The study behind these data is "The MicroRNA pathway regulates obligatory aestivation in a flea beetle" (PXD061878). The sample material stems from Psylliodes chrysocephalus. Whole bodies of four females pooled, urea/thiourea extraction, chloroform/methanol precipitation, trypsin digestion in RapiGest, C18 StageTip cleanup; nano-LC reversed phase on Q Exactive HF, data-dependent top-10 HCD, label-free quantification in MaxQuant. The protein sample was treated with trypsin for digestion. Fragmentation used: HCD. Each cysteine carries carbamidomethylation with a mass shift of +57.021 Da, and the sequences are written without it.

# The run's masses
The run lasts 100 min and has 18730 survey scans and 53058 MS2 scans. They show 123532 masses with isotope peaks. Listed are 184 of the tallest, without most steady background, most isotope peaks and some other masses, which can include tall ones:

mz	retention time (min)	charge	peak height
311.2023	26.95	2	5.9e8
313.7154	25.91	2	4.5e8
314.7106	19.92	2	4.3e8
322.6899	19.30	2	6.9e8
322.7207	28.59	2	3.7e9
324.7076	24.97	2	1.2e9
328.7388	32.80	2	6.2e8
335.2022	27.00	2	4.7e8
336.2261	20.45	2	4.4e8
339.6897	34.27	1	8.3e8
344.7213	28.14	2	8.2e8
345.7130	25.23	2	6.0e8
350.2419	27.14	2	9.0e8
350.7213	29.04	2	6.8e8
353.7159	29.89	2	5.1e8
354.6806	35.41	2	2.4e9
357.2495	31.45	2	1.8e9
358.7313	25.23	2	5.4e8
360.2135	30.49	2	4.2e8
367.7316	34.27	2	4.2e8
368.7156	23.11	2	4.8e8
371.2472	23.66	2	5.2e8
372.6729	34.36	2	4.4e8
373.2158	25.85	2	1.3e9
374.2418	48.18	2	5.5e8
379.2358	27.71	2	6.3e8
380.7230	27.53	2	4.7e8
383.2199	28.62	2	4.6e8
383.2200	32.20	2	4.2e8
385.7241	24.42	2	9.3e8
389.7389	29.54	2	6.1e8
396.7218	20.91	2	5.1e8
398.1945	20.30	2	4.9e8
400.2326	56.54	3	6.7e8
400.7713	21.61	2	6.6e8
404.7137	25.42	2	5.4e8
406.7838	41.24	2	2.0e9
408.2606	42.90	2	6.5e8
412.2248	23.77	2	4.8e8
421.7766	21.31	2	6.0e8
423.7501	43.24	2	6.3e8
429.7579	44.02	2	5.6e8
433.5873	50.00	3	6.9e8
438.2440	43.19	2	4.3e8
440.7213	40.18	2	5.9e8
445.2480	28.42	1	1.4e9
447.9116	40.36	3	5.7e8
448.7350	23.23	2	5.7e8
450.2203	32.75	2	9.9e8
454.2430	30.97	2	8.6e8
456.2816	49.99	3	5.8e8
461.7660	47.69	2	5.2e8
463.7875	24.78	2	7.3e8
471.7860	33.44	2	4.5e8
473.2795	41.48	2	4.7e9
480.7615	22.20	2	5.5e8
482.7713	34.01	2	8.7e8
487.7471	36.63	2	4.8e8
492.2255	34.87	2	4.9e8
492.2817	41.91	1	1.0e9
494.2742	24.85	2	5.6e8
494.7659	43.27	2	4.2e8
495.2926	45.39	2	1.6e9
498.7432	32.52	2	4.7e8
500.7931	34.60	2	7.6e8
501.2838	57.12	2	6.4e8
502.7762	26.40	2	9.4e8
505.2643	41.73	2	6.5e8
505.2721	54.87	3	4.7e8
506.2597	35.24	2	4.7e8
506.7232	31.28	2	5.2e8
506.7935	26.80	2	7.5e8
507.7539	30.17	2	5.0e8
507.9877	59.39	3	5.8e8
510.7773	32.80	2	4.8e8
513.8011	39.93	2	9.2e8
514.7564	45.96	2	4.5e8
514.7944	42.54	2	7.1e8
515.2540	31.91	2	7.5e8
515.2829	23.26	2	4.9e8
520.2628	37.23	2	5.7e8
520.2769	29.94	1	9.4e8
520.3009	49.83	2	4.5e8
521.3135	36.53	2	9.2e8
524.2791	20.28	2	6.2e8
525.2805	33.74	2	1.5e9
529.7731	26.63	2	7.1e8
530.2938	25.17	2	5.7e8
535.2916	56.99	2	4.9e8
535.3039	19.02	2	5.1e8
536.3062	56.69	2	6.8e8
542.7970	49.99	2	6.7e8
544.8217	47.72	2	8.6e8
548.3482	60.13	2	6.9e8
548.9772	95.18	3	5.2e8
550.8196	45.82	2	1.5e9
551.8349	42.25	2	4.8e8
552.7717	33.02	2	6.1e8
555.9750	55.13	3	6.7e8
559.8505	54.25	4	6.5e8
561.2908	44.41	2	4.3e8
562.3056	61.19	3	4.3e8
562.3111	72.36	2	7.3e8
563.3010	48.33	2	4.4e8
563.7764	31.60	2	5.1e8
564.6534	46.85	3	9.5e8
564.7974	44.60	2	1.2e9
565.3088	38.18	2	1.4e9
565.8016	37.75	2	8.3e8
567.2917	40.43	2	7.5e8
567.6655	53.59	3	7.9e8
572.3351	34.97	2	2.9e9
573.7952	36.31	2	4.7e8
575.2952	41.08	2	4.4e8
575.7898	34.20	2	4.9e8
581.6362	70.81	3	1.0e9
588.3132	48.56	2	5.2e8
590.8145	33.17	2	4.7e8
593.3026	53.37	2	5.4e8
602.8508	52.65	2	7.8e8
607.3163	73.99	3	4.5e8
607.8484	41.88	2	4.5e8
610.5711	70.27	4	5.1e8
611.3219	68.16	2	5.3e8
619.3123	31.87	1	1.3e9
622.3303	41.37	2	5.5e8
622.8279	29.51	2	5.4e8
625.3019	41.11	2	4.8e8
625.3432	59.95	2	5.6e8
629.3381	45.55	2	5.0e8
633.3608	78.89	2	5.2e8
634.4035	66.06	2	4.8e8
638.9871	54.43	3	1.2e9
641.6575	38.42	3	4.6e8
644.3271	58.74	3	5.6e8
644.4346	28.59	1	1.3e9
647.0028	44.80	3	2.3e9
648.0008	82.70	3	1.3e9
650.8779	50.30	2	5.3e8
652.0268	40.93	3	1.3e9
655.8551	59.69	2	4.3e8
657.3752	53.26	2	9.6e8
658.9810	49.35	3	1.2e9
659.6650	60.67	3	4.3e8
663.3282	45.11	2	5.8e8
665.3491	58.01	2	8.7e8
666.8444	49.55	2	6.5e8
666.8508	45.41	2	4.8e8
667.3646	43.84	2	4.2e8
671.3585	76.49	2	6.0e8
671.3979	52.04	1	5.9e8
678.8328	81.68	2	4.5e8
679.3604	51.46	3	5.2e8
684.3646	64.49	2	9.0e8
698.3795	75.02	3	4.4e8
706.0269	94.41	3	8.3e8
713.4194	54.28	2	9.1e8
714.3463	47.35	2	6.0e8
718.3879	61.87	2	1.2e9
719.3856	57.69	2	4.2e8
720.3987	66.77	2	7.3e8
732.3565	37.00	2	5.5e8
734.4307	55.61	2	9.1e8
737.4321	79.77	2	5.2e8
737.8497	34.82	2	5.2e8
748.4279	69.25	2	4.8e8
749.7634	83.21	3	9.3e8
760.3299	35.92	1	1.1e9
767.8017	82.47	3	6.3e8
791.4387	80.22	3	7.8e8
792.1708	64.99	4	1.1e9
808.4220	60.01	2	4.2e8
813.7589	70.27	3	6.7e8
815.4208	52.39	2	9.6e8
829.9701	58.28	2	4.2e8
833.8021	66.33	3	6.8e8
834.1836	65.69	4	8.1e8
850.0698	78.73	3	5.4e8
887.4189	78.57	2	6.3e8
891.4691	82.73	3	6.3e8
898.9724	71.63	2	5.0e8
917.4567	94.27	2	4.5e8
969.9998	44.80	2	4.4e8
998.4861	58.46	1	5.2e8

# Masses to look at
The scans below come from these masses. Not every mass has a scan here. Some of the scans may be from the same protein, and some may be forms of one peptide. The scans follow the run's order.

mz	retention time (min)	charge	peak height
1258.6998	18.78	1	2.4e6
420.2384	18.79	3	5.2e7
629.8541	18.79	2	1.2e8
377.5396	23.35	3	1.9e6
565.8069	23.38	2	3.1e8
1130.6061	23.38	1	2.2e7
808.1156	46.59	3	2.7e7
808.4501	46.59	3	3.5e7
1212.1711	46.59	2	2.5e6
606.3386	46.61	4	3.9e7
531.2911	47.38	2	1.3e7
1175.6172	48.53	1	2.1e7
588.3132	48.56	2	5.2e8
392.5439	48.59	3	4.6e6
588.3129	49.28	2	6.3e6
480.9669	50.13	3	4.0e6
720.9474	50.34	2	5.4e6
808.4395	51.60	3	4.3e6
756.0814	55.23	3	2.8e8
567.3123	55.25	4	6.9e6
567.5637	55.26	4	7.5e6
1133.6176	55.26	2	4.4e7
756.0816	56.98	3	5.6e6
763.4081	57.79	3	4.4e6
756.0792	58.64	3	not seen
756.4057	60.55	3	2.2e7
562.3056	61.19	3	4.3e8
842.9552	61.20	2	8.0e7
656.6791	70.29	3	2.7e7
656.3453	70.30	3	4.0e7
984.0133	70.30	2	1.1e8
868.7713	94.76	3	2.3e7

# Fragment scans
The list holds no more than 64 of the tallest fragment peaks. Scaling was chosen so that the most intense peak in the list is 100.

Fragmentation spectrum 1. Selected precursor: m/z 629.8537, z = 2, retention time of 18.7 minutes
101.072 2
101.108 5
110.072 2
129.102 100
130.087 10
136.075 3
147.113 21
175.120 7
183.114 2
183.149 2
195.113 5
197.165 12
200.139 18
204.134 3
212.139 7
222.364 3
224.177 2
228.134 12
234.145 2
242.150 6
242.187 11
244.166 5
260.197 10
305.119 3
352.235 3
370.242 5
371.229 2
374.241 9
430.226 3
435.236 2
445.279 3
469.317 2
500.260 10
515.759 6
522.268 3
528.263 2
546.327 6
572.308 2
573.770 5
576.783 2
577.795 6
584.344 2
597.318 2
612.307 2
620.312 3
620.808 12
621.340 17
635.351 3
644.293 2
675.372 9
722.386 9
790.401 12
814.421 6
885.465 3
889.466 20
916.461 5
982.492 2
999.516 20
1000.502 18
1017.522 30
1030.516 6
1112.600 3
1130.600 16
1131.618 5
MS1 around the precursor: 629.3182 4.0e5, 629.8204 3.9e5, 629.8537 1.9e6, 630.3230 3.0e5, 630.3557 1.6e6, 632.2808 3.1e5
Peak labels: [(101.072, "Q immonium"), (101.108, "a1+"), (129.102, "y1-H2O+"), (130.087, "y1-NH3+"), (147.113, "y1+"), (200.139, "QV-CO internal"), (224.177, "b2-H2O+"), (228.134, "QV internal"), (242.150, "IQ internal"), (242.187, "b2+"), (260.197, "y2+"), (352.235, "b3-H2O+"), (370.242, "b3+"), (374.241, "y3+"), (445.279, "y4+"), (469.317, "b4+"), (500.260, "b9++"), (546.327, "y5+"), (584.344, "b5+"), (621.340, "precursor-NH3++"), (675.372, "y6+"), (790.401, "y7+"), (814.421, "b7+"), (885.465, "b8+"), (889.466, "y8+"), (982.492, "b9-NH3+"), (999.516, "b9+"), (1000.502, "y9-NH3+"), (1017.522, "y9+"), (1112.600, "b10+"), (1130.600, "y10+")]
Candidates: {"KIQVDETANIK": 0.99}
Source protein: Uncharacterized protein (PSYICH_LOCUS1579, A0A9P0CEA1)

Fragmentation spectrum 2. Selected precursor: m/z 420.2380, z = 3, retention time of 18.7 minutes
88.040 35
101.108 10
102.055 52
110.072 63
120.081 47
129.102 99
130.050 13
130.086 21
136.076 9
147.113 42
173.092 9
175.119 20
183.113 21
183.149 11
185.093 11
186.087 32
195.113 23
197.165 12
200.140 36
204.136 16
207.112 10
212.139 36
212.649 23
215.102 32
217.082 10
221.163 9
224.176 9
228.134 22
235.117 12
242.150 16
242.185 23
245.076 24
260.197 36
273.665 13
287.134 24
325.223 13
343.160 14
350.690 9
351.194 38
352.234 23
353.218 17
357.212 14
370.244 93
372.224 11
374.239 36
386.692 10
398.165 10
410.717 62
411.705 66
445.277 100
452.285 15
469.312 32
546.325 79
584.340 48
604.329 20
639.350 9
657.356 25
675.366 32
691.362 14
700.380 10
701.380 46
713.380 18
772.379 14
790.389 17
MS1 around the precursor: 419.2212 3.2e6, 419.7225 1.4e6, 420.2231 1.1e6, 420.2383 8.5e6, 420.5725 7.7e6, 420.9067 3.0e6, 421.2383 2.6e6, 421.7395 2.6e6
The same neutral mass as scan 1, at another charge and at about the same time. The peaks in common include scan 1's b5+, y1+, y2+, y3+, y4+, y5+, y6+ and y7+.
Peak labels: [(88.040, "D immonium"), (101.108, "a1+"), (102.055, "E immonium"), (129.102, "y1-H2O+"), (130.086, "y1-NH3+"), (147.113, "y1+"), (173.092, "TA internal"), (186.087, "AN internal"), (200.140, "QV-CO internal"), (215.102, "VD internal"), (217.082, "DE-CO internal"), (224.176, "b2-H2O+"), (228.134, "QV internal"), (242.150, "IQ internal"), (242.185, "b2+"), (245.076, "DE internal"), (260.197, "y2+"), (273.665, "y5++"), (287.134, "TAN internal"), (343.160, "QVD internal"), (352.234, "b3-H2O+"), (353.218, "b3-NH3+"), (357.212, "y3-NH3+"), (370.244, "b3+"), (374.239, "y3+"), (386.692, "y7-H2O++"), (445.277, "y4+"), (452.285, "b4-NH3+"), (469.312, "b4+"), (546.325, "y5+"), (584.340, "b5+"), (657.356, "y6-H2O+"), (675.366, "y6+"), (713.380, "b6+"), (772.379, "y7-H2O+"), (790.389, "y7+")]
Candidates: {"KIQVDETANIK": 0.99}
Source protein: Uncharacterized protein (PSYICH_LOCUS1579, A0A9P0CEA1)

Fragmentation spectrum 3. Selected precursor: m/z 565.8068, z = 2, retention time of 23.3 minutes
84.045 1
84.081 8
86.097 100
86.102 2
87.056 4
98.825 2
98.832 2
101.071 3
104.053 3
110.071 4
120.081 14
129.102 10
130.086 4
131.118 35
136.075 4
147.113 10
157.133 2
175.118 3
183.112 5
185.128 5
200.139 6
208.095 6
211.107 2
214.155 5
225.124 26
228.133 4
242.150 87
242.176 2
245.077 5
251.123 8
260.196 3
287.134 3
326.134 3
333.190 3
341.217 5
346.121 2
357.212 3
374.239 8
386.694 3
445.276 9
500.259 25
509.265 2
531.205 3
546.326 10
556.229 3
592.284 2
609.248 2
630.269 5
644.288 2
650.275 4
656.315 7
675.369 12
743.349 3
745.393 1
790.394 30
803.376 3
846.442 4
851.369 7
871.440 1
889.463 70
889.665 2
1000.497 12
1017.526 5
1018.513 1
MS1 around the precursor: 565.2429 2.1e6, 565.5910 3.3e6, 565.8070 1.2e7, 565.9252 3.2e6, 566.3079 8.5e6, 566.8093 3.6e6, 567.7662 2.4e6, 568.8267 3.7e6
Against scan 2, the neutral mass is about 128.09 Da lighter. Shared peaks include scan 2's y1+, y2+, y3+, y4+, y5+, y6+ and y7+. Shifted by that mass: scan 2's b3+ to 242.150 (b2+ here), b4+ to 341.217 (b3+ here).
Peak labels: [(84.045, "E-H2O immonium"), (84.081, "K-NH3 immonium"), (86.097, "L/I immonium"), (87.056, "N immonium"), (101.071, "Q immonium"), (129.102, "y1-H2O+"), (130.086, "y1-NH3+"), (147.113, "y1+"), (200.139, "QV-CO internal"), (214.155, "a2+"), (225.124, "b2-NH3+"), (228.133, "QV internal"), (242.150, "b2+"), (245.077, "DE internal"), (260.196, "y2+"), (287.134, "TAN internal"), (341.217, "b3+"), (357.212, "y3-NH3+"), (374.239, "y3+"), (386.694, "y7-H2O++"), (445.276, "y4+"), (500.259, "y9-H2O++"), (509.265, "y9++"), (546.326, "y5+"), (675.369, "y6+"), (790.394, "y7+"), (889.463, "y8+"), (1000.497, "y9-NH3+"), (1017.526, "y9+")]
Candidates: {"IQVDETANIK": 0.99}
Source protein: Uncharacterized protein (PSYICH_LOCUS1579, A0A9P0CEA1)

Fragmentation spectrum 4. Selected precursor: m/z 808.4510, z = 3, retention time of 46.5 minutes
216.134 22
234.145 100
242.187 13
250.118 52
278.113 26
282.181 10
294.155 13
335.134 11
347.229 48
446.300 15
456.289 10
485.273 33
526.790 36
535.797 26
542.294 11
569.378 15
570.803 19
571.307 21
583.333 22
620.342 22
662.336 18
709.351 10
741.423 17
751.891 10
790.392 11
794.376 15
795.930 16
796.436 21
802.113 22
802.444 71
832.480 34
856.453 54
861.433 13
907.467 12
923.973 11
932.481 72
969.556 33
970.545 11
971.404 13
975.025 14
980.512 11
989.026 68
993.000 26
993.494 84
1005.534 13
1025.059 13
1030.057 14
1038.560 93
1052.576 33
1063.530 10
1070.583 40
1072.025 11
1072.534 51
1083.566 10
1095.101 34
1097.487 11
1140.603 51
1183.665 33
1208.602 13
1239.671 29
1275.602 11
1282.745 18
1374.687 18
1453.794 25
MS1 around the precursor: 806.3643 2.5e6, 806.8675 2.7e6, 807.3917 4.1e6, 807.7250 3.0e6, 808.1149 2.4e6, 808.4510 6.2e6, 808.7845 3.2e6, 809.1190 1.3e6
Peak labels: [(216.134, "y2-H2O+"), (234.145, "y2+"), (347.229, "y3+"), (446.300, "y4+"), (456.289, "b4+"), (485.273, "b9++"), (526.790, "b10-H2O++"), (535.797, "b10++"), (542.294, "y10++"), (569.378, "b5+"), (570.803, "y11++"), (571.307, "y11++ iso1"), (583.333, "b11-H2O++"), (620.342, "y12++"), (741.423, "b7+"), (795.930, "b15++"), (796.436, "b15++ iso1"), (802.113, "precursor-H2O+++"), (802.444, "precursor-NH3+++"), (832.480, "y8+"), (856.453, "b8+"), (923.973, "b18-NH3++"), (932.481, "b18++"), (975.025, "y19-H2O++"), (980.512, "b19-NH3++"), (989.026, "b19++"), (1025.059, "y20-NH3++"), (1030.057, "b20-NH3++"), (1038.560, "b20++"), (1052.576, "b10-H2O+"), (1070.583, "b10+"), (1083.566, "y10+"), (1095.101, "b21++"), (1140.603, "y11+"), (1183.665, "b11+"), (1239.671, "y12+"), (1282.745, "b12+"), (1453.794, "b14+")]
Candidates: {"RVTVIGDDITIVGNHGSEIVISK selected as M+1": 0.99}
Source protein: Uncharacterized protein (PSYICH_LOCUS1579, A0A9P0CEA1)

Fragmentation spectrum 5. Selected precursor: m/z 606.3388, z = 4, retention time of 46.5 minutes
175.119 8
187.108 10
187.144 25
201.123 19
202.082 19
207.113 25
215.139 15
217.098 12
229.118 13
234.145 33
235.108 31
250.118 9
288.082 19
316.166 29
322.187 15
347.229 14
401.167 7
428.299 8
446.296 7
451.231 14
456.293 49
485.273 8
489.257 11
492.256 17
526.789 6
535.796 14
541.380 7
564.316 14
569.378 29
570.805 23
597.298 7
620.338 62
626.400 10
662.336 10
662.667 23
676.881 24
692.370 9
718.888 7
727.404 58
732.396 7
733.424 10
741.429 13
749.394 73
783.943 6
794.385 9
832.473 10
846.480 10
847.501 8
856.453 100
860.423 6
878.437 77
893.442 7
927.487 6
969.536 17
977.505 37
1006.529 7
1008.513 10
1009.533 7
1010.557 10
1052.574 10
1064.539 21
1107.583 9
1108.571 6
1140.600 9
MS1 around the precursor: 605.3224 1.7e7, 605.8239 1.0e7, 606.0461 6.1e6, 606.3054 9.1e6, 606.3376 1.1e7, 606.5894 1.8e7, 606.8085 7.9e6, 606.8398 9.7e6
Peak labels: [(201.123, "VT internal"), (215.139, "y4-NH3++"), (229.118, "DI internal"), (234.145, "y2+"), (288.082, "GDD internal"), (347.229, "y3+"), (401.167, "IGDD internal"), (428.299, "a4+"), (446.296, "y4+"), (456.293, "b4+"), (485.273, "b9++"), (526.789, "b10-H2O++"), (535.796, "b10++"), (541.380, "a5+"), (569.378, "b5+"), (570.805, "y11++"), (620.338, "y12++"), (626.400, "b6+"), (676.881, "y13++"), (718.888, "b14-NH3++"), (727.404, "b14++"), (741.429, "b7+"), (783.943, "y15++"), (832.473, "y8+"), (856.453, "b8+"), (927.487, "y18++"), (969.536, "b9+"), (1052.574, "b10-H2O+"), (1140.600, "y11+")]
Candidates: {"RVTVIGDDITIVGNHGSEIVISK": 0.99}
Source protein: Uncharacterized protein (PSYICH_LOCUS1579, A0A9P0CEA1)

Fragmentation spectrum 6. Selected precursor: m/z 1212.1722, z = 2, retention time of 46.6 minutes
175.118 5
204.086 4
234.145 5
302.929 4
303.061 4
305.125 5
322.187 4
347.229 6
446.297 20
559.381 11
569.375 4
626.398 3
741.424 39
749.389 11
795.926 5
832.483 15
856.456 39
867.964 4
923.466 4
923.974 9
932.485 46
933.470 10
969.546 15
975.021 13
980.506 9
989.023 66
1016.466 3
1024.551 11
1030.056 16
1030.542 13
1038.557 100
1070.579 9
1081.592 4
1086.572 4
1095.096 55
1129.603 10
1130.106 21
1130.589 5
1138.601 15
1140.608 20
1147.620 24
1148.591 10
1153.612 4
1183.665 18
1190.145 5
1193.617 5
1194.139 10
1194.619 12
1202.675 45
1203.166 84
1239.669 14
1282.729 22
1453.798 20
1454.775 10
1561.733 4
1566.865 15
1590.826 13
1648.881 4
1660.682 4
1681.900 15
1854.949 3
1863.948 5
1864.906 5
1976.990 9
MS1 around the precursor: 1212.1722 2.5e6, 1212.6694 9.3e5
Peak labels: [(234.145, "y2+"), (347.229, "y3+"), (446.297, "y4+"), (559.381, "y5+"), (569.375, "b5+"), (626.398, "b6+"), (741.424, "b7+"), (795.926, "b15++"), (832.483, "y8+"), (856.456, "b8+"), (867.964, "b17++"), (923.466, "b18-H2O++"), (923.974, "b18-NH3++"), (932.485, "b18++"), (969.546, "b9+"), (975.021, "y19-H2O++"), (980.506, "b19-NH3++"), (989.023, "b19++"), (1024.551, "y20-H2O++"), (1030.056, "b20-NH3++"), (1038.557, "b20++"), (1070.579, "b10+"), (1086.572, "b21-NH3++"), (1095.096, "b21++"), (1129.603, "b22-H2O++"), (1130.106, "b22-NH3++"), (1138.601, "b22++"), (1140.608, "y11+"), (1183.665, "b11+"), (1202.675, "precursor-H2O++"), (1203.166, "precursor-NH3++"), (1239.669, "y12+"), (1282.729, "b12+"), (1453.798, "b14+"), (1566.865, "y15+"), (1681.900, "y16+"), (1863.948, "b18+")]
Candidates: {"RVTVIGDDITIVGNHGSEIVISK selected as M+1": 0.99}
Source protein: Uncharacterized protein (PSYICH_LOCUS1579, A0A9P0CEA1)

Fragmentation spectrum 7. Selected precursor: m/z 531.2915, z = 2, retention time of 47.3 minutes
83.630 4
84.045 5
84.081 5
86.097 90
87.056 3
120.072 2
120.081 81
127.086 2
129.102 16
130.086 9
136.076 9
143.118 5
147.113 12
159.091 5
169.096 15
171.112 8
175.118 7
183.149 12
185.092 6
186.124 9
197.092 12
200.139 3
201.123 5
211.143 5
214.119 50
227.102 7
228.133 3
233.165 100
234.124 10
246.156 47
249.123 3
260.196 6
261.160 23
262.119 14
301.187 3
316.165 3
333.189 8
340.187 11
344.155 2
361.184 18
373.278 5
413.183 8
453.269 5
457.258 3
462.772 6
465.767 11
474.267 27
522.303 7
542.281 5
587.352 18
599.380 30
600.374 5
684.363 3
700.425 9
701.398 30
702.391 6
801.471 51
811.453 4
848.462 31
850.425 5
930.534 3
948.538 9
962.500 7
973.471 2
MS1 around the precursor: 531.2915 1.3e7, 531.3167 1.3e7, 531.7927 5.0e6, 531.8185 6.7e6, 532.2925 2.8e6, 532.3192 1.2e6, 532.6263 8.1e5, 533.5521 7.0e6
Peak labels: [(86.097, "L/I immonium"), (87.056, "N immonium"), (120.081, "F immonium"), (175.118, "y1+"), (186.124, "a2+"), (197.092, "b2-NH3+"), (200.139, "NI-CO internal"), (214.119, "b2+"), (228.133, "NI internal"), (234.124, "NF-CO internal"), (246.156, "y2+"), (262.119, "NF internal"), (333.189, "a3+"), (361.184, "b3+"), (474.267, "y4+"), (587.352, "y5+"), (701.398, "b6+"), (848.462, "y7+"), (962.500, "y8+")]
Candidates: {"VNFNILDAR": 0.99}
Source protein: Uncharacterized protein (PSYICH_LOCUS1579, A0A9P0CEA1)

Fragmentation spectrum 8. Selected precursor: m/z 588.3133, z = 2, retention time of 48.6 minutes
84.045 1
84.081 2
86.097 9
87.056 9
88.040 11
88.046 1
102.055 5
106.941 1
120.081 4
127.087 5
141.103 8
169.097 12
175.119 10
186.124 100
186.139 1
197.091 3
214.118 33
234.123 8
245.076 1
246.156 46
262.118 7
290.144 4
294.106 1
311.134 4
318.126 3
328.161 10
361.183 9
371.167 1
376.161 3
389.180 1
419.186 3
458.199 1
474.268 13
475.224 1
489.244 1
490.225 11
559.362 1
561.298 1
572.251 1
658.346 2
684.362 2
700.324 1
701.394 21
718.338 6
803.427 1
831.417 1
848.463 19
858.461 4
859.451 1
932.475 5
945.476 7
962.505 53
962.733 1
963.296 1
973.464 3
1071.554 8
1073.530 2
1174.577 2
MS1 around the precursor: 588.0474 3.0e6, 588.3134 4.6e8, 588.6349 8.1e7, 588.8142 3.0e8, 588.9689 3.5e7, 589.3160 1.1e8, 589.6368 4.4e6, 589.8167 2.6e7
Compared with scan 7, the neutral mass is about 114.04 Da heavier. The peaks in common include scan 7's y1+, y2+, y4+, y7+ and y8+. Moved by the same mass: that scan's b2+ to 328.161 (b3+ here), y5+ to 701.394 (y6+ here).
Peak labels: [(86.097, "L/I immonium"), (87.056, "a1+"), (88.040, "D immonium"), (120.081, "F immonium"), (175.119, "y1+"), (186.124, "a2+"), (197.091, "b2-NH3+"), (214.118, "b2+"), (234.123, "NF-CO internal"), (246.156, "y2+"), (262.118, "NF internal"), (311.134, "b3-NH3+"), (328.161, "b3+"), (361.183, "y3+"), (376.161, "NFN internal"), (458.199, "b4-NH3+"), (474.268, "y4+"), (489.244, "NFNI internal"), (572.251, "b5-NH3+"), (684.362, "y6-NH3+"), (701.394, "y6+"), (848.463, "y7+"), (945.476, "y8-NH3+"), (962.505, "y8+")]
Candidates: {"NVNFNILDAR": 0.99}
Source protein: Uncharacterized protein (PSYICH_LOCUS1579, A0A9P0CEA1)
Another precursor seems to contribute: KLAFVEDELEVAEDR/3 at m/z 588.30, with y2+ 290.144, y3+ 419.186, y4+ 490.225, b5+ 559.362, y6+ 718.338, b7+ 803.427, y7+ 831.417, b8+ 932.475

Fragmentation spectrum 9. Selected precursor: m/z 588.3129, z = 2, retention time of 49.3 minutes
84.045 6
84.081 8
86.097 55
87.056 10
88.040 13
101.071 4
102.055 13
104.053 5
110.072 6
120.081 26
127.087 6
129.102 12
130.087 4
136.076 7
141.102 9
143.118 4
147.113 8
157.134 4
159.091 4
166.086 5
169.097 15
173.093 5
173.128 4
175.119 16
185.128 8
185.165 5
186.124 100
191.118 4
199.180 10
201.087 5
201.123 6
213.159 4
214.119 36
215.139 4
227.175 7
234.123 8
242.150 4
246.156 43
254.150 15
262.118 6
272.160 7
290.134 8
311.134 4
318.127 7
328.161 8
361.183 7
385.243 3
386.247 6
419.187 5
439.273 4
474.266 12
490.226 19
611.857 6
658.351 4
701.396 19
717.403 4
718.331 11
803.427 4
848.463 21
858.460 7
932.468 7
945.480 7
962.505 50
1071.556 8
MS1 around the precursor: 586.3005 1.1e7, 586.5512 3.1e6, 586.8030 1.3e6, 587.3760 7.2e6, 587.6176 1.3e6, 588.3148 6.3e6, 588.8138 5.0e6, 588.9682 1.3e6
Same precursor as scan 8. Recurring here: scan 8's b3+, y1+, y2+, y3+, y4+, y6+, y7+ and y8+.
Peak labels: [(86.097, "L/I immonium"), (87.056, "a1+"), (88.040, "D immonium"), (120.081, "F immonium"), (175.119, "y1+"), (186.124, "a2+"), (199.180, "IL-CO internal"), (214.119, "b2+"), (227.175, "IL internal"), (234.123, "NF-CO internal"), (246.156, "y2+"), (262.118, "NF internal"), (311.134, "b3-NH3+"), (328.161, "b3+"), (361.183, "y3+"), (474.266, "y4+"), (701.396, "y6+"), (848.463, "y7+"), (945.480, "y8-NH3+"), (962.505, "y8+")]
Candidates: {"NVNFNILDAR": 0.99}
Source protein: Uncharacterized protein (PSYICH_LOCUS1579, A0A9P0CEA1)

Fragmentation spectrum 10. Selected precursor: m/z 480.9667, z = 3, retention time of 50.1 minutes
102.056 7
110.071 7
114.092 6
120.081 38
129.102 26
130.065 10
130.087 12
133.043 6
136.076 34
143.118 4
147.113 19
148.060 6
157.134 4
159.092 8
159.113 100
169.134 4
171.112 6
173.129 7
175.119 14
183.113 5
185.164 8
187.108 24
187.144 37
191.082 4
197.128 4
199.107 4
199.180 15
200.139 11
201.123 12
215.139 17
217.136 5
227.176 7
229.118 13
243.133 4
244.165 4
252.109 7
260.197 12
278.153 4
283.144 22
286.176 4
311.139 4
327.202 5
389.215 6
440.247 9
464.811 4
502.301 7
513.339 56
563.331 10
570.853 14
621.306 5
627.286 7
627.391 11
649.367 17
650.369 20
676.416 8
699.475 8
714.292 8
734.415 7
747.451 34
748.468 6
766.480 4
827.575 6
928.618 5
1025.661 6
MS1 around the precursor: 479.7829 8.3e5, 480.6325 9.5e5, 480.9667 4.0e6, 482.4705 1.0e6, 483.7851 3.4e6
Peak labels: [(129.102, "y1-H2O+"), (130.087, "y1-NH3+"), (147.113, "y1+"), (159.113, "a2+"), (187.108, "b2+"), (187.144, "y3++"), (260.197, "y2+"), (327.202, "PTK internal"), (464.811, "y8++"), (513.339, "y9++"), (570.853, "y10++"), (627.391, "y11++"), (699.475, "y6+"), (827.575, "y7+"), (928.618, "y8+"), (1025.661, "y9+")]
Candidates: {"SVIDPTKVNIILK selected as M+1": 0.99}
Source protein: Uncharacterized protein (PSYICH_LOCUS1579, A0A9P0CEA1)

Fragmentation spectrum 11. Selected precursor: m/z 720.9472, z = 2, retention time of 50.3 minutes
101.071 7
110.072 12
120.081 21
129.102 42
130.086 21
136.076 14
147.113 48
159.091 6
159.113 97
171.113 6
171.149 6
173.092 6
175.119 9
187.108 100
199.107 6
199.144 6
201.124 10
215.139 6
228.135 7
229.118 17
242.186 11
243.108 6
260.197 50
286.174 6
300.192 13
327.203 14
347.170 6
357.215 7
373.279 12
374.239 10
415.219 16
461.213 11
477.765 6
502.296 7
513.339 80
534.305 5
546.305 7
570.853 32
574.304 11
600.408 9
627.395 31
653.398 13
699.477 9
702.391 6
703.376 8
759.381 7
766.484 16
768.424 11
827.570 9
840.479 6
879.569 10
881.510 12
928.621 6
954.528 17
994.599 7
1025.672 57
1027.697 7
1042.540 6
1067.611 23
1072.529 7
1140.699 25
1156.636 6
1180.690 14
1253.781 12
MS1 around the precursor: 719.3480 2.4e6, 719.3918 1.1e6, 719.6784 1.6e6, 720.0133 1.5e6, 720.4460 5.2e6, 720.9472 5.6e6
Peak labels: [(129.102, "y1-H2O+"), (130.086, "y1-NH3+"), (147.113, "y1+"), (159.113, "a2+"), (171.113, "PT-CO internal"), (187.108, "b2+"), (199.107, "PT internal"), (201.124, "ID-CO internal"), (228.135, "NI internal"), (229.118, "ID internal"), (242.186, "y2-H2O+"), (260.197, "y2+"), (300.192, "b3+"), (327.203, "PTK internal"), (373.279, "y3+"), (415.219, "b4+"), (477.765, "b9++"), (513.339, "y9++"), (534.305, "b10++"), (570.853, "y10++"), (600.408, "y5+"), (627.395, "y11++"), (653.398, "PTKVNI internal"), (699.477, "y6+"), (827.570, "y7+"), (840.479, "b8+"), (928.621, "y8+"), (954.528, "b9+"), (1025.672, "y9+"), (1067.611, "b10+"), (1140.699, "y10+"), (1180.690, "b11+"), (1253.781, "y11+")]
Candidates: {"SVIDPTKVNIILK selected as M+1": 0.99}
Source protein: Uncharacterized protein (PSYICH_LOCUS1579, A0A9P0CEA1)

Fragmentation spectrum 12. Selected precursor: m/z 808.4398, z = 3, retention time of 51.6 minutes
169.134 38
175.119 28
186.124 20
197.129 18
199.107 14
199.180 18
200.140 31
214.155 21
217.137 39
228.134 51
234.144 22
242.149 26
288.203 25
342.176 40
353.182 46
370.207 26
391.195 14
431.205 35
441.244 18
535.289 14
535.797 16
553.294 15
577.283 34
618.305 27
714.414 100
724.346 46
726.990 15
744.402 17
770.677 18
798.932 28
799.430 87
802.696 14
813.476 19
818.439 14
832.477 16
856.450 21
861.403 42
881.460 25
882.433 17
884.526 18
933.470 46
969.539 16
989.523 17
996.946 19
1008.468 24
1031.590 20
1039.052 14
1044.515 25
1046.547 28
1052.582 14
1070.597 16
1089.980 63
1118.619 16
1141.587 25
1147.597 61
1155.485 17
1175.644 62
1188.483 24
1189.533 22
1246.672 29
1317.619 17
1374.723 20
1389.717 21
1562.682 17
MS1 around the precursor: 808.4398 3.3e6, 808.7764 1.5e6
Compared with scan 5, this peptide measures about 0.97 Da heavier. The peaks in common include scan 5's b8+, b9+, b10++, y2+ and y8+. Moved by the same mass: scan 5's y11+ to 1141.587.
Peak labels: [(234.144, "y2+"), (535.797, "b10++"), (832.477, "y8+"), (856.450, "b8+"), (969.539, "b9+"), (989.523, "b19++"), (1039.052, "b20++"), (1052.582, "b10-H2O+"), (1070.597, "b10+"), (1141.587, "y11+")]
Candidates: {"RVTVIGDDITIVGN[Deamidated]HGSEIVISK": 0.65}
Source protein: Uncharacterized protein (PSYICH_LOCUS1579, A0A9P0CEA1), if the peptide is right

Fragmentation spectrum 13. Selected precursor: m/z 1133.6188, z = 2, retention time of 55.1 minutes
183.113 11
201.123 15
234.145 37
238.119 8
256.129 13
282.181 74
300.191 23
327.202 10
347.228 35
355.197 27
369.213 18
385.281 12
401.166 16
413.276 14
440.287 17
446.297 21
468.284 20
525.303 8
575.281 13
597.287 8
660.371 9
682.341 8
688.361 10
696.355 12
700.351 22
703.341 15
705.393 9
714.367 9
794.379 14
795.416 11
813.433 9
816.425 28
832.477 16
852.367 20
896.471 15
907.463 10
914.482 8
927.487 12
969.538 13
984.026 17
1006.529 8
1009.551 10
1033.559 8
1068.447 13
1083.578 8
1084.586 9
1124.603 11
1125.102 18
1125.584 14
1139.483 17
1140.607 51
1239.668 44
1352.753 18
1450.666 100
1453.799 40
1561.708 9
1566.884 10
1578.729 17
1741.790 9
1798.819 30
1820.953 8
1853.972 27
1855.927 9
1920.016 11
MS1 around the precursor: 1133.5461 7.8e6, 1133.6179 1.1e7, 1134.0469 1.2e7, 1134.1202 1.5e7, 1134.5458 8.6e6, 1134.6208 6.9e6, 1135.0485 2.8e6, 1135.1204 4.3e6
Compared with scan 5, this peptide measures about 156.10 Da lighter. The peaks in common include that scan's y2+, y3+, y4+, y8+, y11+ and y18++. Moved by the same mass: that scan's b4+ to 300.191 (b3+ here), b5+ to 413.276 (b4+ here), b8+ to 700.351 (b7+ here), b9+ to 813.433 (b8+ here).
Peak labels: [(183.113, "b2-H2O+"), (201.123, "b2+"), (234.145, "y2+"), (282.181, "b3-H2O+"), (300.191, "b3+"), (347.228, "y3+"), (385.281, "a4+"), (401.166, "IGDD internal"), (413.276, "b4+"), (446.297, "y4+"), (682.341, "b7-H2O+"), (700.351, "b7+"), (813.433, "b8+"), (832.477, "y8+"), (896.471, "b9-H2O+"), (914.482, "b9+"), (927.487, "y18++"), (969.538, "y9+"), (984.026, "y19++"), (1009.551, "b10-H2O+"), (1033.559, "y20++"), (1083.578, "y10+"), (1084.586, "y10+ iso1"), (1124.603, "precursor-H2O++"), (1125.102, "precursor-NH3++"), (1140.607, "y11+"), (1239.668, "y12+"), (1352.753, "y13+"), (1453.799, "y14+"), (1566.884, "y15+"), (1820.953, "b18+"), (1853.972, "y18+"), (1920.016, "b19+")]
Candidates: {"VTVIGDDITIVGNHGSEIVISK": 0.99}
Source protein: Uncharacterized protein (PSYICH_LOCUS1579, A0A9P0CEA1)
Another precursor seems to contribute: IPSAVGYQPTLATDMGTMQER/2 at m/z 1133.54, with b4+ 369.213, b5+ 468.284, b6+ 525.303, b8+ 816.425, y7+ 852.367, y9+ 1068.447, y10+ 1139.483, y13+ 1450.666, y14+ 1578.729, y15+ 1741.790, y16+ 1798.819

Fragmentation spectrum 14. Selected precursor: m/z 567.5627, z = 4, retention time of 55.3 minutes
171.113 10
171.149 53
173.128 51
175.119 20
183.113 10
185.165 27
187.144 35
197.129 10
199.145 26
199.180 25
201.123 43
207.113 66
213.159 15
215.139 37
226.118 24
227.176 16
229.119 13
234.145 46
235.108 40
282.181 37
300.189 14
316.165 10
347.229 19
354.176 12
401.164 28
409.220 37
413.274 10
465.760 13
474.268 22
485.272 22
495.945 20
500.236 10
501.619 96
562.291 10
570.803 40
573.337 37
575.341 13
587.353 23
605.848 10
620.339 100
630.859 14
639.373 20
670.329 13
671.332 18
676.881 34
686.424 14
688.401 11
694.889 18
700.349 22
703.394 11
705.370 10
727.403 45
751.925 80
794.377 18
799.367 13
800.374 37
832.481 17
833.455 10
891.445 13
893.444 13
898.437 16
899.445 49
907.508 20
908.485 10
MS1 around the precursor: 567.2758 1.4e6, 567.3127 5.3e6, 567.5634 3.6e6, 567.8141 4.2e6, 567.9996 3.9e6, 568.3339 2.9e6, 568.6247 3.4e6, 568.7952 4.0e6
Peak labels: [(173.128, "a2+"), (183.113, "b2-H2O+"), (201.123, "b2+"), (215.139, "y4-NH3++"), (234.145, "y2+"), (282.181, "b3-H2O+"), (300.189, "b3+"), (347.229, "y3+"), (401.164, "IGDD internal"), (413.274, "b4+"), (485.272, "y9++"), (562.291, "y11-NH3++"), (570.803, "y11++"), (620.339, "y12++"), (676.881, "y13++"), (700.349, "b7+"), (727.403, "y14++"), (832.481, "y8+")]
Candidates: {"VTVIGDDITIVGNHGSEIVISK selected as M+1": 0.99}
Source protein: Uncharacterized protein (PSYICH_LOCUS1579, A0A9P0CEA1)

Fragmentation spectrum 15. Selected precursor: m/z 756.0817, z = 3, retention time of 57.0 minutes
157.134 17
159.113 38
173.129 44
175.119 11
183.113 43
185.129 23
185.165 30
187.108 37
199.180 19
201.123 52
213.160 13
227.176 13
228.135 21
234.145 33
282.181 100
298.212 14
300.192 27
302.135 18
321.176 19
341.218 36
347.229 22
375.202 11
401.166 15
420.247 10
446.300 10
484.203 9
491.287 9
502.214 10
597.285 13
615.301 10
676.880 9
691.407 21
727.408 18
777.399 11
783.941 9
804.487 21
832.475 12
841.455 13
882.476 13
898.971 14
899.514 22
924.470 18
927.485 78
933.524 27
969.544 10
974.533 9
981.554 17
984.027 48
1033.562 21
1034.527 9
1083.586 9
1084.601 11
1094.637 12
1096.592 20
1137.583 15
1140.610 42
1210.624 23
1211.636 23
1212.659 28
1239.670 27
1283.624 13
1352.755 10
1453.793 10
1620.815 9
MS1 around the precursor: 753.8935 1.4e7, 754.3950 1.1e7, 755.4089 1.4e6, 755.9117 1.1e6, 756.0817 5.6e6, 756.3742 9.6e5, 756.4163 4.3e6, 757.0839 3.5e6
The same neutral mass as scan 13, at another charge, but 2 min later. Recurring here: scan 13's y10+, y11+, y12+, y13+, y14+, y18++, y19++ and y20++.
Peak labels: [(173.129, "a2+"), (183.113, "b2-H2O+"), (185.165, "VI-CO internal"), (201.123, "b2+"), (213.160, "VI internal"), (234.145, "y2+"), (282.181, "b3-H2O+"), (300.192, "b3+"), (347.229, "y3+"), (401.166, "IGDD internal"), (446.300, "y4+"), (676.880, "y13++"), (727.408, "y14++"), (783.941, "y15++"), (832.475, "y8+"), (841.455, "y16++"), (898.971, "y17++"), (927.485, "y18++"), (969.544, "y9+"), (984.027, "y19++"), (1033.562, "y20++"), (1083.586, "y10+"), (1140.610, "y11+"), (1239.670, "y12+"), (1352.755, "y13+"), (1453.793, "y14+")]
Candidates: {"VTVIGDDITIVGNHGSEIVISK": 0.99}
Source protein: Uncharacterized protein (PSYICH_LOCUS1579, A0A9P0CEA1)

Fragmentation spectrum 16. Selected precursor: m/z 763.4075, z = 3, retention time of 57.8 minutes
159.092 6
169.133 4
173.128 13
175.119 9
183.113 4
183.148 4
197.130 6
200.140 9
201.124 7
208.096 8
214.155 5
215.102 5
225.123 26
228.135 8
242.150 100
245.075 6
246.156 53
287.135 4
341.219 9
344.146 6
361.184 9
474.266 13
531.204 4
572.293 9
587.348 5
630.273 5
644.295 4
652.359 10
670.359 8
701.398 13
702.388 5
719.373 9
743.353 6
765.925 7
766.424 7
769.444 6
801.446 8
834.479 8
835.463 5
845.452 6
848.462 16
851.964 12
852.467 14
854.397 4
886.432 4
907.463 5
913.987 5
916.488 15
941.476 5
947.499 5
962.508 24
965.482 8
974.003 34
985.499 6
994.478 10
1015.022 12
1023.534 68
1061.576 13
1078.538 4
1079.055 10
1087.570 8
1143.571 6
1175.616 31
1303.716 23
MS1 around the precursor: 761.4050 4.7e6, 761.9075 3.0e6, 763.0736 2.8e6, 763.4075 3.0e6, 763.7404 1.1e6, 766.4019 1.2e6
Peak labels: [(175.119, "y1+"), (200.140, "QV-CO internal"), (214.155, "a2+"), (215.102, "VD internal"), (225.123, "b2-NH3+"), (228.135, "QV internal"), (242.150, "b2+"), (245.075, "DE internal"), (246.156, "y2+"), (287.135, "TAN internal"), (341.219, "b3+"), (344.146, "VDE internal"), (361.184, "y3+"), (474.266, "y4+"), (587.348, "y5+"), (652.359, "y11++"), (701.398, "y6+"), (765.925, "y13++"), (766.424, "y13++ iso1"), (801.446, "y14++"), (848.462, "y7+"), (851.964, "y15++"), (852.467, "y15++ iso1"), (854.397, "b8-NH3+"), (916.488, "y16++"), (962.508, "y8+"), (965.482, "y17-NH3++"), (974.003, "y17++"), (1015.022, "y18-NH3++"), (1023.534, "y18++"), (1061.576, "y9+"), (1079.055, "y19-NH3++"), (1087.570, "y19++"), (1175.616, "y10+"), (1303.716, "y11+")]
Candidates: {"IQVDETANIKNVNFNILDAR selected as M+1": 0.99}
Source protein: Uncharacterized protein (PSYICH_LOCUS1579, A0A9P0CEA1)

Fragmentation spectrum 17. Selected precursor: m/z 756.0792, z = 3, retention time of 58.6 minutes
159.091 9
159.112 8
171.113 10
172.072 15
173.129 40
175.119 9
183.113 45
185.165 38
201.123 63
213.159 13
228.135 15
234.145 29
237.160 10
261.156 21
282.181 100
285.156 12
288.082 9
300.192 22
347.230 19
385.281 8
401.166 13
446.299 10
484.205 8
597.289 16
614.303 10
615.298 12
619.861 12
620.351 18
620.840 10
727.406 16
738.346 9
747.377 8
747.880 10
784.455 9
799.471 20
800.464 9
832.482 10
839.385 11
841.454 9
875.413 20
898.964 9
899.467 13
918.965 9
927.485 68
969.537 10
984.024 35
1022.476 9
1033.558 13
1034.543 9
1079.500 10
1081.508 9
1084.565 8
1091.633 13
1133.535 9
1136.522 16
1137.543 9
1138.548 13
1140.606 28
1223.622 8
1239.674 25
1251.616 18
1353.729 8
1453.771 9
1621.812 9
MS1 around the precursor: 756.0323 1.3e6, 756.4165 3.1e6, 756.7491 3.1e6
The same neutral mass as scan 13, at another charge, but 3 min later. Recurring here: that scan's y4+, y8+, y9+, y11+, y12+, y18++, y19++ and y20++.
Peak labels: [(171.113, "IG internal"), (172.072, "GN internal"), (173.129, "a2+"), (183.113, "b2-H2O+"), (185.165, "VI-CO internal"), (201.123, "b2+"), (213.159, "VI internal"), (234.145, "y2+"), (282.181, "b3-H2O+"), (288.082, "GDD internal"), (300.192, "b3+"), (347.230, "y3+"), (401.166, "IGDD internal"), (446.299, "y4+"), (727.406, "y14++"), (832.482, "y8+"), (841.454, "y16++"), (898.964, "y17++"), (899.467, "y17++ iso1"), (918.965, "y18-NH3++"), (927.485, "y18++"), (969.537, "y9+"), (984.024, "y19++"), (1033.558, "y20++"), (1140.606, "y11+"), (1239.674, "y12+")]
Candidates: {"VTVIGDDITIVGNHGSEIVISK": 0.99}
Source protein: Uncharacterized protein (PSYICH_LOCUS1579, A0A9P0CEA1)

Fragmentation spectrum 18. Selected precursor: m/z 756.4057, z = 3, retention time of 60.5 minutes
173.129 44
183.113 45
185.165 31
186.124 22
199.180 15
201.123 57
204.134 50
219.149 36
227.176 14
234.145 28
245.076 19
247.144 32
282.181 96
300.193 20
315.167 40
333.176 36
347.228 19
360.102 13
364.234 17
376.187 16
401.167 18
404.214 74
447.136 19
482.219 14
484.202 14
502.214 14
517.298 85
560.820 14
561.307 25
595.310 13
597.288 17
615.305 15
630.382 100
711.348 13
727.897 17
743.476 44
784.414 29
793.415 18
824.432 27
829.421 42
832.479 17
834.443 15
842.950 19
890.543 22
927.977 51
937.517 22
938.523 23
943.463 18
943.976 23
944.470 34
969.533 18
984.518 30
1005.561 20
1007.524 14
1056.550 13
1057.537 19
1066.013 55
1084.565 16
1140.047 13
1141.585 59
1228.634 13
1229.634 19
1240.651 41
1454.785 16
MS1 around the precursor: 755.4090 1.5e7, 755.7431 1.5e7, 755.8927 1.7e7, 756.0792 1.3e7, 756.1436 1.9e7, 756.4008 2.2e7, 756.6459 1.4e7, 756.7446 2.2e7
Relative to scan 15, this peptide measures about 0.97 Da heavier. The peaks in common include that scan's b2+, b3+, y2+, y3+, y8+ and y9+. Shifted by that mass, divided by the ion's charge: that scan's y10+ to 1084.565, y11+ to 1141.585, y12+ to 1240.651, y14+ to 1454.785, y14++ to 727.897.
Peak labels: [(173.129, "a2+"), (183.113, "b2-H2O+"), (201.123, "b2+"), (234.145, "y2+"), (282.181, "b3-H2O+"), (300.193, "b3+"), (347.228, "y3+"), (401.167, "IGDD internal"), (727.897, "y14++"), (832.479, "y8+"), (927.977, "y18++"), (969.533, "y9+"), (984.518, "y19++"), (1084.565, "y10+"), (1141.585, "y11+"), (1240.651, "y12+"), (1454.785, "y14+")]
Candidates: {"VTVIGDDITIVGN[Deamidated]HGSEIVISK": 0.98}
Source protein: Uncharacterized protein (PSYICH_LOCUS1579, A0A9P0CEA1)

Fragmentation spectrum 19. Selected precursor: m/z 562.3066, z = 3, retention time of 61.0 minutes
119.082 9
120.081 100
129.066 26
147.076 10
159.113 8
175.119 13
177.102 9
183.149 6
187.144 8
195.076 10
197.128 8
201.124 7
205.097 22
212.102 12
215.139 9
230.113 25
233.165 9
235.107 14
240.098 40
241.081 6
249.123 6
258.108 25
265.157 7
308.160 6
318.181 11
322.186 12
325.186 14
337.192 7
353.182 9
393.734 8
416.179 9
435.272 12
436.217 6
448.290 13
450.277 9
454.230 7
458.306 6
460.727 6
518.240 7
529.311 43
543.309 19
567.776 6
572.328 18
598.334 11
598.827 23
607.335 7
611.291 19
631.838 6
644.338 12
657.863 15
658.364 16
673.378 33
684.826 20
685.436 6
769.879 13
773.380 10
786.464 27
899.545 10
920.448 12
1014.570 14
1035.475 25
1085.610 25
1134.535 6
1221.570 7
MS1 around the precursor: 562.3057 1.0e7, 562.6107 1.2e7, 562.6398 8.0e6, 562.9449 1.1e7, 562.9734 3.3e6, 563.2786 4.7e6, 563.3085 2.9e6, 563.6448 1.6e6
Peak labels: [(120.081, "F immonium"), (175.119, "y1+"), (187.144, "IT-CO internal"), (197.128, "IT-H2O internal"), (215.139, "IT internal"), (230.113, "a2+"), (240.098, "b2-H2O+"), (241.081, "b2-NH3+"), (258.108, "b2+"), (322.186, "y2+"), (337.192, "y5++"), (353.182, "b3-H2O+"), (393.734, "y6++"), (416.179, "TQAD internal"), (435.272, "y3+"), (450.277, "y7++"), (454.230, "b4-H2O+"), (543.309, "y9++"), (572.328, "y4+"), (598.334, "y10-H2O++"), (598.827, "y10-NH3++"), (607.335, "y10++"), (657.863, "y11++"), (658.364, "y11++ iso1"), (673.378, "y5+"), (786.464, "y6+"), (899.545, "y7+"), (1014.570, "y8+"), (1085.610, "y9+")]
Candidates: {"EQITQADILTHIFR": 0.99}
Source protein: Uncharacterized protein (PSYICH_LOCUS1579, A0A9P0CEA1)

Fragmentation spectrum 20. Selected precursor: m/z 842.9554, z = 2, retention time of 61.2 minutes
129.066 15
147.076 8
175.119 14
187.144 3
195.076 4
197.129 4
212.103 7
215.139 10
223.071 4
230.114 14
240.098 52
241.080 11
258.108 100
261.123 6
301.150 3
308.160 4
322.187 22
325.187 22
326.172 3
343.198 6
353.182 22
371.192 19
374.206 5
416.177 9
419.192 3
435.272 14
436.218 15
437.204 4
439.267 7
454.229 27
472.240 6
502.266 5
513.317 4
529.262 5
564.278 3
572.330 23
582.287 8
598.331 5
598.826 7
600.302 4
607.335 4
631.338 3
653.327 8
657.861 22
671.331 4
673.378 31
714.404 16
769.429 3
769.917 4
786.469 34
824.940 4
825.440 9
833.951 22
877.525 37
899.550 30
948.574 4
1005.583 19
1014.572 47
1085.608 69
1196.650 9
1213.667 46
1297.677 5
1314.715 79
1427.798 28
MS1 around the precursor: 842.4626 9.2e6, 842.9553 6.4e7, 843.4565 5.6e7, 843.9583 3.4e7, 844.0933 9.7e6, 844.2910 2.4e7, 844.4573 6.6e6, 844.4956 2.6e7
Same neutral mass as scan 19, in a different charge state and at about the same time. Recurring here: scan 19's y4+, y5+, y6+, y7+, y8+, y9+, y10++ and y11++.
Peak labels: [(175.119, "y1+"), (187.144, "IT-CO internal"), (197.129, "IT-H2O internal"), (215.139, "IT internal"), (230.114, "a2+"), (240.098, "b2-H2O+"), (241.080, "b2-NH3+"), (258.108, "b2+"), (301.150, "TQA internal"), (322.187, "y2+"), (343.198, "a3+"), (353.182, "b3-H2O+"), (371.192, "b3+"), (416.177, "TQAD internal"), (435.272, "y3+"), (454.229, "b4-H2O+"), (472.240, "b4+"), (572.330, "y4+"), (582.287, "b5-H2O+"), (598.331, "y10-H2O++"), (598.826, "y10-NH3++"), (600.302, "b5+"), (607.335, "y10++"), (653.327, "b6-H2O+"), (657.861, "y11++"), (671.331, "b6+"), (673.378, "y5+"), (714.404, "y12++"), (769.429, "y6-NH3+"), (769.917, "y13-NH3++"), (786.469, "y6+"), (833.951, "precursor-H2O++"), (899.550, "y7+"), (1014.572, "y8+"), (1085.608, "y9+"), (1196.650, "y10-NH3+"), (1213.667, "y10+"), (1314.715, "y11+"), (1427.798, "y12+")]
Candidates: {"EQITQADILTHIFR": 0.99}
Source protein: Uncharacterized protein (PSYICH_LOCUS1579, A0A9P0CEA1)

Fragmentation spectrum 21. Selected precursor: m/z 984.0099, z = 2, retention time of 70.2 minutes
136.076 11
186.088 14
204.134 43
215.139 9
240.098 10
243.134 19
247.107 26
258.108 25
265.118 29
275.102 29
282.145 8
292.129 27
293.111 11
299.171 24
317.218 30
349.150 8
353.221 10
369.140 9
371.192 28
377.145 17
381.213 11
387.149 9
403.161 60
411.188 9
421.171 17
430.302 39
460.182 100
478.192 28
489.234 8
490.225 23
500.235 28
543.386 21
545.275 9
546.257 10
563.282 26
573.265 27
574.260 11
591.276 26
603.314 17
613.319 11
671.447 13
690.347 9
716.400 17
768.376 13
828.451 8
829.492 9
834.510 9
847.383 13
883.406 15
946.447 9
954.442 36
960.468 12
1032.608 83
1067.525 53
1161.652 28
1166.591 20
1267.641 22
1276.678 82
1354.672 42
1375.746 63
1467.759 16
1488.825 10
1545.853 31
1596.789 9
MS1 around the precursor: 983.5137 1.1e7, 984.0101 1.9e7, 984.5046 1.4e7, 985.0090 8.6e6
Peak labels: [(136.076, "Y immonium"), (186.088, "QG internal"), (204.134, "y2+"), (265.118, "a2+"), (275.102, "b2-H2O+"), (292.129, "YQ internal"), (293.111, "b2+"), (299.171, "QGL internal"), (317.218, "y3+"), (349.150, "YQG internal"), (403.161, "b3-H2O+"), (421.171, "b3+"), (430.302, "y4+"), (460.182, "b4-H2O+"), (478.192, "b4+"), (543.386, "y5+"), (563.282, "a5+"), (573.265, "b5-H2O+"), (591.276, "b5+"), (603.314, "PTYQI internal"), (671.447, "y6+"), (690.347, "b6+"), (716.400, "PTYQIL internal"), (828.451, "y15-H2O++"), (834.510, "y7+"), (1032.608, "y9+"), (1161.652, "y10+"), (1276.678, "y11+"), (1375.746, "y12+"), (1488.825, "y13+"), (1545.853, "y14+")]
Candidates: {"EYQGLVDEPTYQILLGK selected as M+1": 0.99}
Source protein: Uncharacterized protein (PSYICH_LOCUS1579, A0A9P0CEA1)

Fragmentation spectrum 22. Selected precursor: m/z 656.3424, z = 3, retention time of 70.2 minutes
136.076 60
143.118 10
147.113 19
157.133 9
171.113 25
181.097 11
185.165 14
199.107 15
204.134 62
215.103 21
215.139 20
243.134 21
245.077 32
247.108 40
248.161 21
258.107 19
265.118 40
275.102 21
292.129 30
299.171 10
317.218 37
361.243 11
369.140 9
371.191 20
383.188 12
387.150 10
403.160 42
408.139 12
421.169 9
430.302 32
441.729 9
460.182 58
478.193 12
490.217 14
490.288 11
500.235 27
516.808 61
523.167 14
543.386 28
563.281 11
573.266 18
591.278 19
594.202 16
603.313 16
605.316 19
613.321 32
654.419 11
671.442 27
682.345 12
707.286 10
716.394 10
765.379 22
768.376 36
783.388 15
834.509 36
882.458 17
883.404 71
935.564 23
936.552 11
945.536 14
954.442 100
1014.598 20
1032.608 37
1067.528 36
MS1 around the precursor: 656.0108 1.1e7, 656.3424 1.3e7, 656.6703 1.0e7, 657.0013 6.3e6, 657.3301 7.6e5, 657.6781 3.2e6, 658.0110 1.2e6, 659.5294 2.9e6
Peak labels: [(136.076, "Y immonium"), (143.118, "GL-CO internal"), (147.113, "y1+"), (171.113, "GL internal"), (181.097, "PT-H2O internal"), (199.107, "PT internal"), (204.134, "y2+"), (215.103, "VD internal"), (245.077, "DE internal"), (265.118, "a2+"), (275.102, "b2-H2O+"), (292.129, "YQ internal"), (299.171, "QGL internal"), (317.218, "y3+"), (403.160, "b3-H2O+"), (421.169, "b3+"), (430.302, "y4+"), (460.182, "b4-H2O+"), (478.193, "b4+"), (516.808, "y9++"), (543.386, "y5+"), (563.281, "a5+"), (573.266, "b5-H2O+"), (591.278, "b5+"), (603.313, "PTYQI internal"), (654.419, "y6-NH3+"), (671.442, "y6+"), (716.394, "PTYQIL internal"), (834.509, "y7+"), (935.564, "y8+"), (1014.598, "y9-H2O+"), (1032.608, "y9+")]
Candidates: {"EYQGLVDEPTYQILLGK selected as M+1": 0.99}
Source protein: Uncharacterized protein (PSYICH_LOCUS1579, A0A9P0CEA1)

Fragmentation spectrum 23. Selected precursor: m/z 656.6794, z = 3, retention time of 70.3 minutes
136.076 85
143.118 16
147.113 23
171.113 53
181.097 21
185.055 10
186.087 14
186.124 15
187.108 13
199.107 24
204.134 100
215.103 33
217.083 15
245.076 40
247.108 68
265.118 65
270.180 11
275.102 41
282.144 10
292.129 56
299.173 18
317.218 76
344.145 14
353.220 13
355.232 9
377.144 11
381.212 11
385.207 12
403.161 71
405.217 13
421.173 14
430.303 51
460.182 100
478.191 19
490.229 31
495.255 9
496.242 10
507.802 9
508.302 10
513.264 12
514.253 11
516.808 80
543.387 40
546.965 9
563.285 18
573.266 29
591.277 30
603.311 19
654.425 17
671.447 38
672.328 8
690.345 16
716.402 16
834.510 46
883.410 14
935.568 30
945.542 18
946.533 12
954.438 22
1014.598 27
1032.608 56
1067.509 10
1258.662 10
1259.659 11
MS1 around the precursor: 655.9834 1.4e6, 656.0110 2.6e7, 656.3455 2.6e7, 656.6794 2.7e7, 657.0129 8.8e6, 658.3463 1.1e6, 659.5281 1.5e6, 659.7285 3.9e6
Peak labels: [(136.076, "Y immonium"), (143.118, "GL-CO internal"), (147.113, "y1+"), (171.113, "GL internal"), (181.097, "PT-H2O internal"), (186.087, "QG internal"), (186.124, "y2-H2O+"), (187.108, "y2-NH3+"), (199.107, "PT internal"), (204.134, "y2+"), (215.103, "VD internal"), (217.083, "DE-CO internal"), (245.076, "DE internal"), (265.118, "a2+"), (270.180, "GLV internal"), (275.102, "b2-H2O+"), (292.129, "YQ internal"), (299.173, "QGL internal"), (317.218, "y3+"), (344.145, "VDE internal"), (355.232, "QIL internal"), (385.207, "GLVD internal"), (403.161, "b3-H2O+"), (405.217, "YQI internal"), (421.173, "b3+"), (430.303, "y4+"), (460.182, "b4-H2O+"), (478.191, "b4+"), (490.229, "PTYQ internal"), (507.802, "y9-H2O++"), (508.302, "y9-H2O++ iso1"), (516.808, "y9++"), (543.387, "y5+"), (563.285, "a5+"), (573.266, "b5-H2O+"), (591.277, "b5+"), (603.311, "PTYQI internal"), (654.425, "y6-NH3+"), (671.447, "y6+"), (690.345, "b6+"), (716.402, "PTYQIL internal"), (834.510, "y7+"), (1014.598, "y9-H2O+"), (1032.608, "y9+"), (1258.662, "y11-H2O+"), (1259.659, "y11-NH3+")]
Candidates: {"EYQGLVDEPTYQILLGK selected as M+2": 0.99}
Source protein: Uncharacterized protein (PSYICH_LOCUS1579, A0A9P0CEA1)

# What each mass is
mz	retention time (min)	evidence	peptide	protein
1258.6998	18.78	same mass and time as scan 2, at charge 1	KIQVDETANIK	Uncharacterized protein (A0A9P0CEA1)
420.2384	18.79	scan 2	KIQVDETANIK	Uncharacterized protein (A0A9P0CEA1)
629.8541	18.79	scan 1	KIQVDETANIK	Uncharacterized protein (A0A9P0CEA1)
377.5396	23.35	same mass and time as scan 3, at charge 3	IQVDETANIK	Uncharacterized protein (A0A9P0CEA1)
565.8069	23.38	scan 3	IQVDETANIK	Uncharacterized protein (A0A9P0CEA1)
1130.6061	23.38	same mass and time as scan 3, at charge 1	IQVDETANIK	Uncharacterized protein (A0A9P0CEA1)
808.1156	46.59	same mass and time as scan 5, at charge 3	RVTVIGDDITIVGNHGSEIVISK	Uncharacterized protein (A0A9P0CEA1)
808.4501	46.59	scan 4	RVTVIGDDITIVGNHGSEIVISK selected as M+1	Uncharacterized protein (A0A9P0CEA1)
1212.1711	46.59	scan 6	RVTVIGDDITIVGNHGSEIVISK selected as M+1	Uncharacterized protein (A0A9P0CEA1)
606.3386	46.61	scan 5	RVTVIGDDITIVGNHGSEIVISK	Uncharacterized protein (A0A9P0CEA1)
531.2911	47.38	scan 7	VNFNILDAR	Uncharacterized protein (A0A9P0CEA1)
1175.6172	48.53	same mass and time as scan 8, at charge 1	NVNFNILDAR	Uncharacterized protein (A0A9P0CEA1)
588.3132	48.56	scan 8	NVNFNILDAR	Uncharacterized protein (A0A9P0CEA1)
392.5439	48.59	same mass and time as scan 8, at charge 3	NVNFNILDAR	Uncharacterized protein (A0A9P0CEA1)
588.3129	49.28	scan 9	NVNFNILDAR	Uncharacterized protein (A0A9P0CEA1)
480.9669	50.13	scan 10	SVIDPTKVNIILK selected as M+1	Uncharacterized protein (A0A9P0CEA1)
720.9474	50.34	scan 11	SVIDPTKVNIILK selected as M+1	Uncharacterized protein (A0A9P0CEA1)
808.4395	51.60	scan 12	RVTVIGDDITIVGN[Deamidated]HGSEIVISK (uncertain)	Uncharacterized protein (A0A9P0CEA1), if the peptide is right
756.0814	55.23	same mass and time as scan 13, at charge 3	VTVIGDDITIVGNHGSEIVISK	Uncharacterized protein (A0A9P0CEA1)
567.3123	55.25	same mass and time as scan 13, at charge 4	VTVIGDDITIVGNHGSEIVISK	Uncharacterized protein (A0A9P0CEA1)
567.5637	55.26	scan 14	VTVIGDDITIVGNHGSEIVISK selected as M+1	Uncharacterized protein (A0A9P0CEA1)
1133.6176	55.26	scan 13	VTVIGDDITIVGNHGSEIVISK	Uncharacterized protein (A0A9P0CEA1)
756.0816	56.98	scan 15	VTVIGDDITIVGNHGSEIVISK	Uncharacterized protein (A0A9P0CEA1)
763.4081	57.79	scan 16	IQVDETANIKNVNFNILDAR selected as M+1	Uncharacterized protein (A0A9P0CEA1)
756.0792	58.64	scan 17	VTVIGDDITIVGNHGSEIVISK	Uncharacterized protein (A0A9P0CEA1)
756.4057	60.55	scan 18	VTVIGDDITIVGN[Deamidated]HGSEIVISK	Uncharacterized protein (A0A9P0CEA1)
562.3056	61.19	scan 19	EQITQADILTHIFR	Uncharacterized protein (A0A9P0CEA1)
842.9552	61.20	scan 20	EQITQADILTHIFR	Uncharacterized protein (A0A9P0CEA1)
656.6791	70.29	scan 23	EYQGLVDEPTYQILLGK selected as M+2	Uncharacterized protein (A0A9P0CEA1)
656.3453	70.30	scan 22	EYQGLVDEPTYQILLGK selected as M+1	Uncharacterized protein (A0A9P0CEA1)
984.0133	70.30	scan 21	EYQGLVDEPTYQILLGK selected as M+1	Uncharacterized protein (A0A9P0CEA1)
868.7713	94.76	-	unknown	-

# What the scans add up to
- Scans 1, 2, 3, 4, 5, 6, 7, 8, 9, 10, 11, 13, 14, 15, 16, 17, 18, 19, 20, 21, 22 and 23: 10 peptides of Uncharacterized protein (PSYICH_LOCUS1579, A0A9P0CEA1). These scans cover residues 23-58, 66-86 and 94-124 of its 431 residues. Scan 12 may belong here too.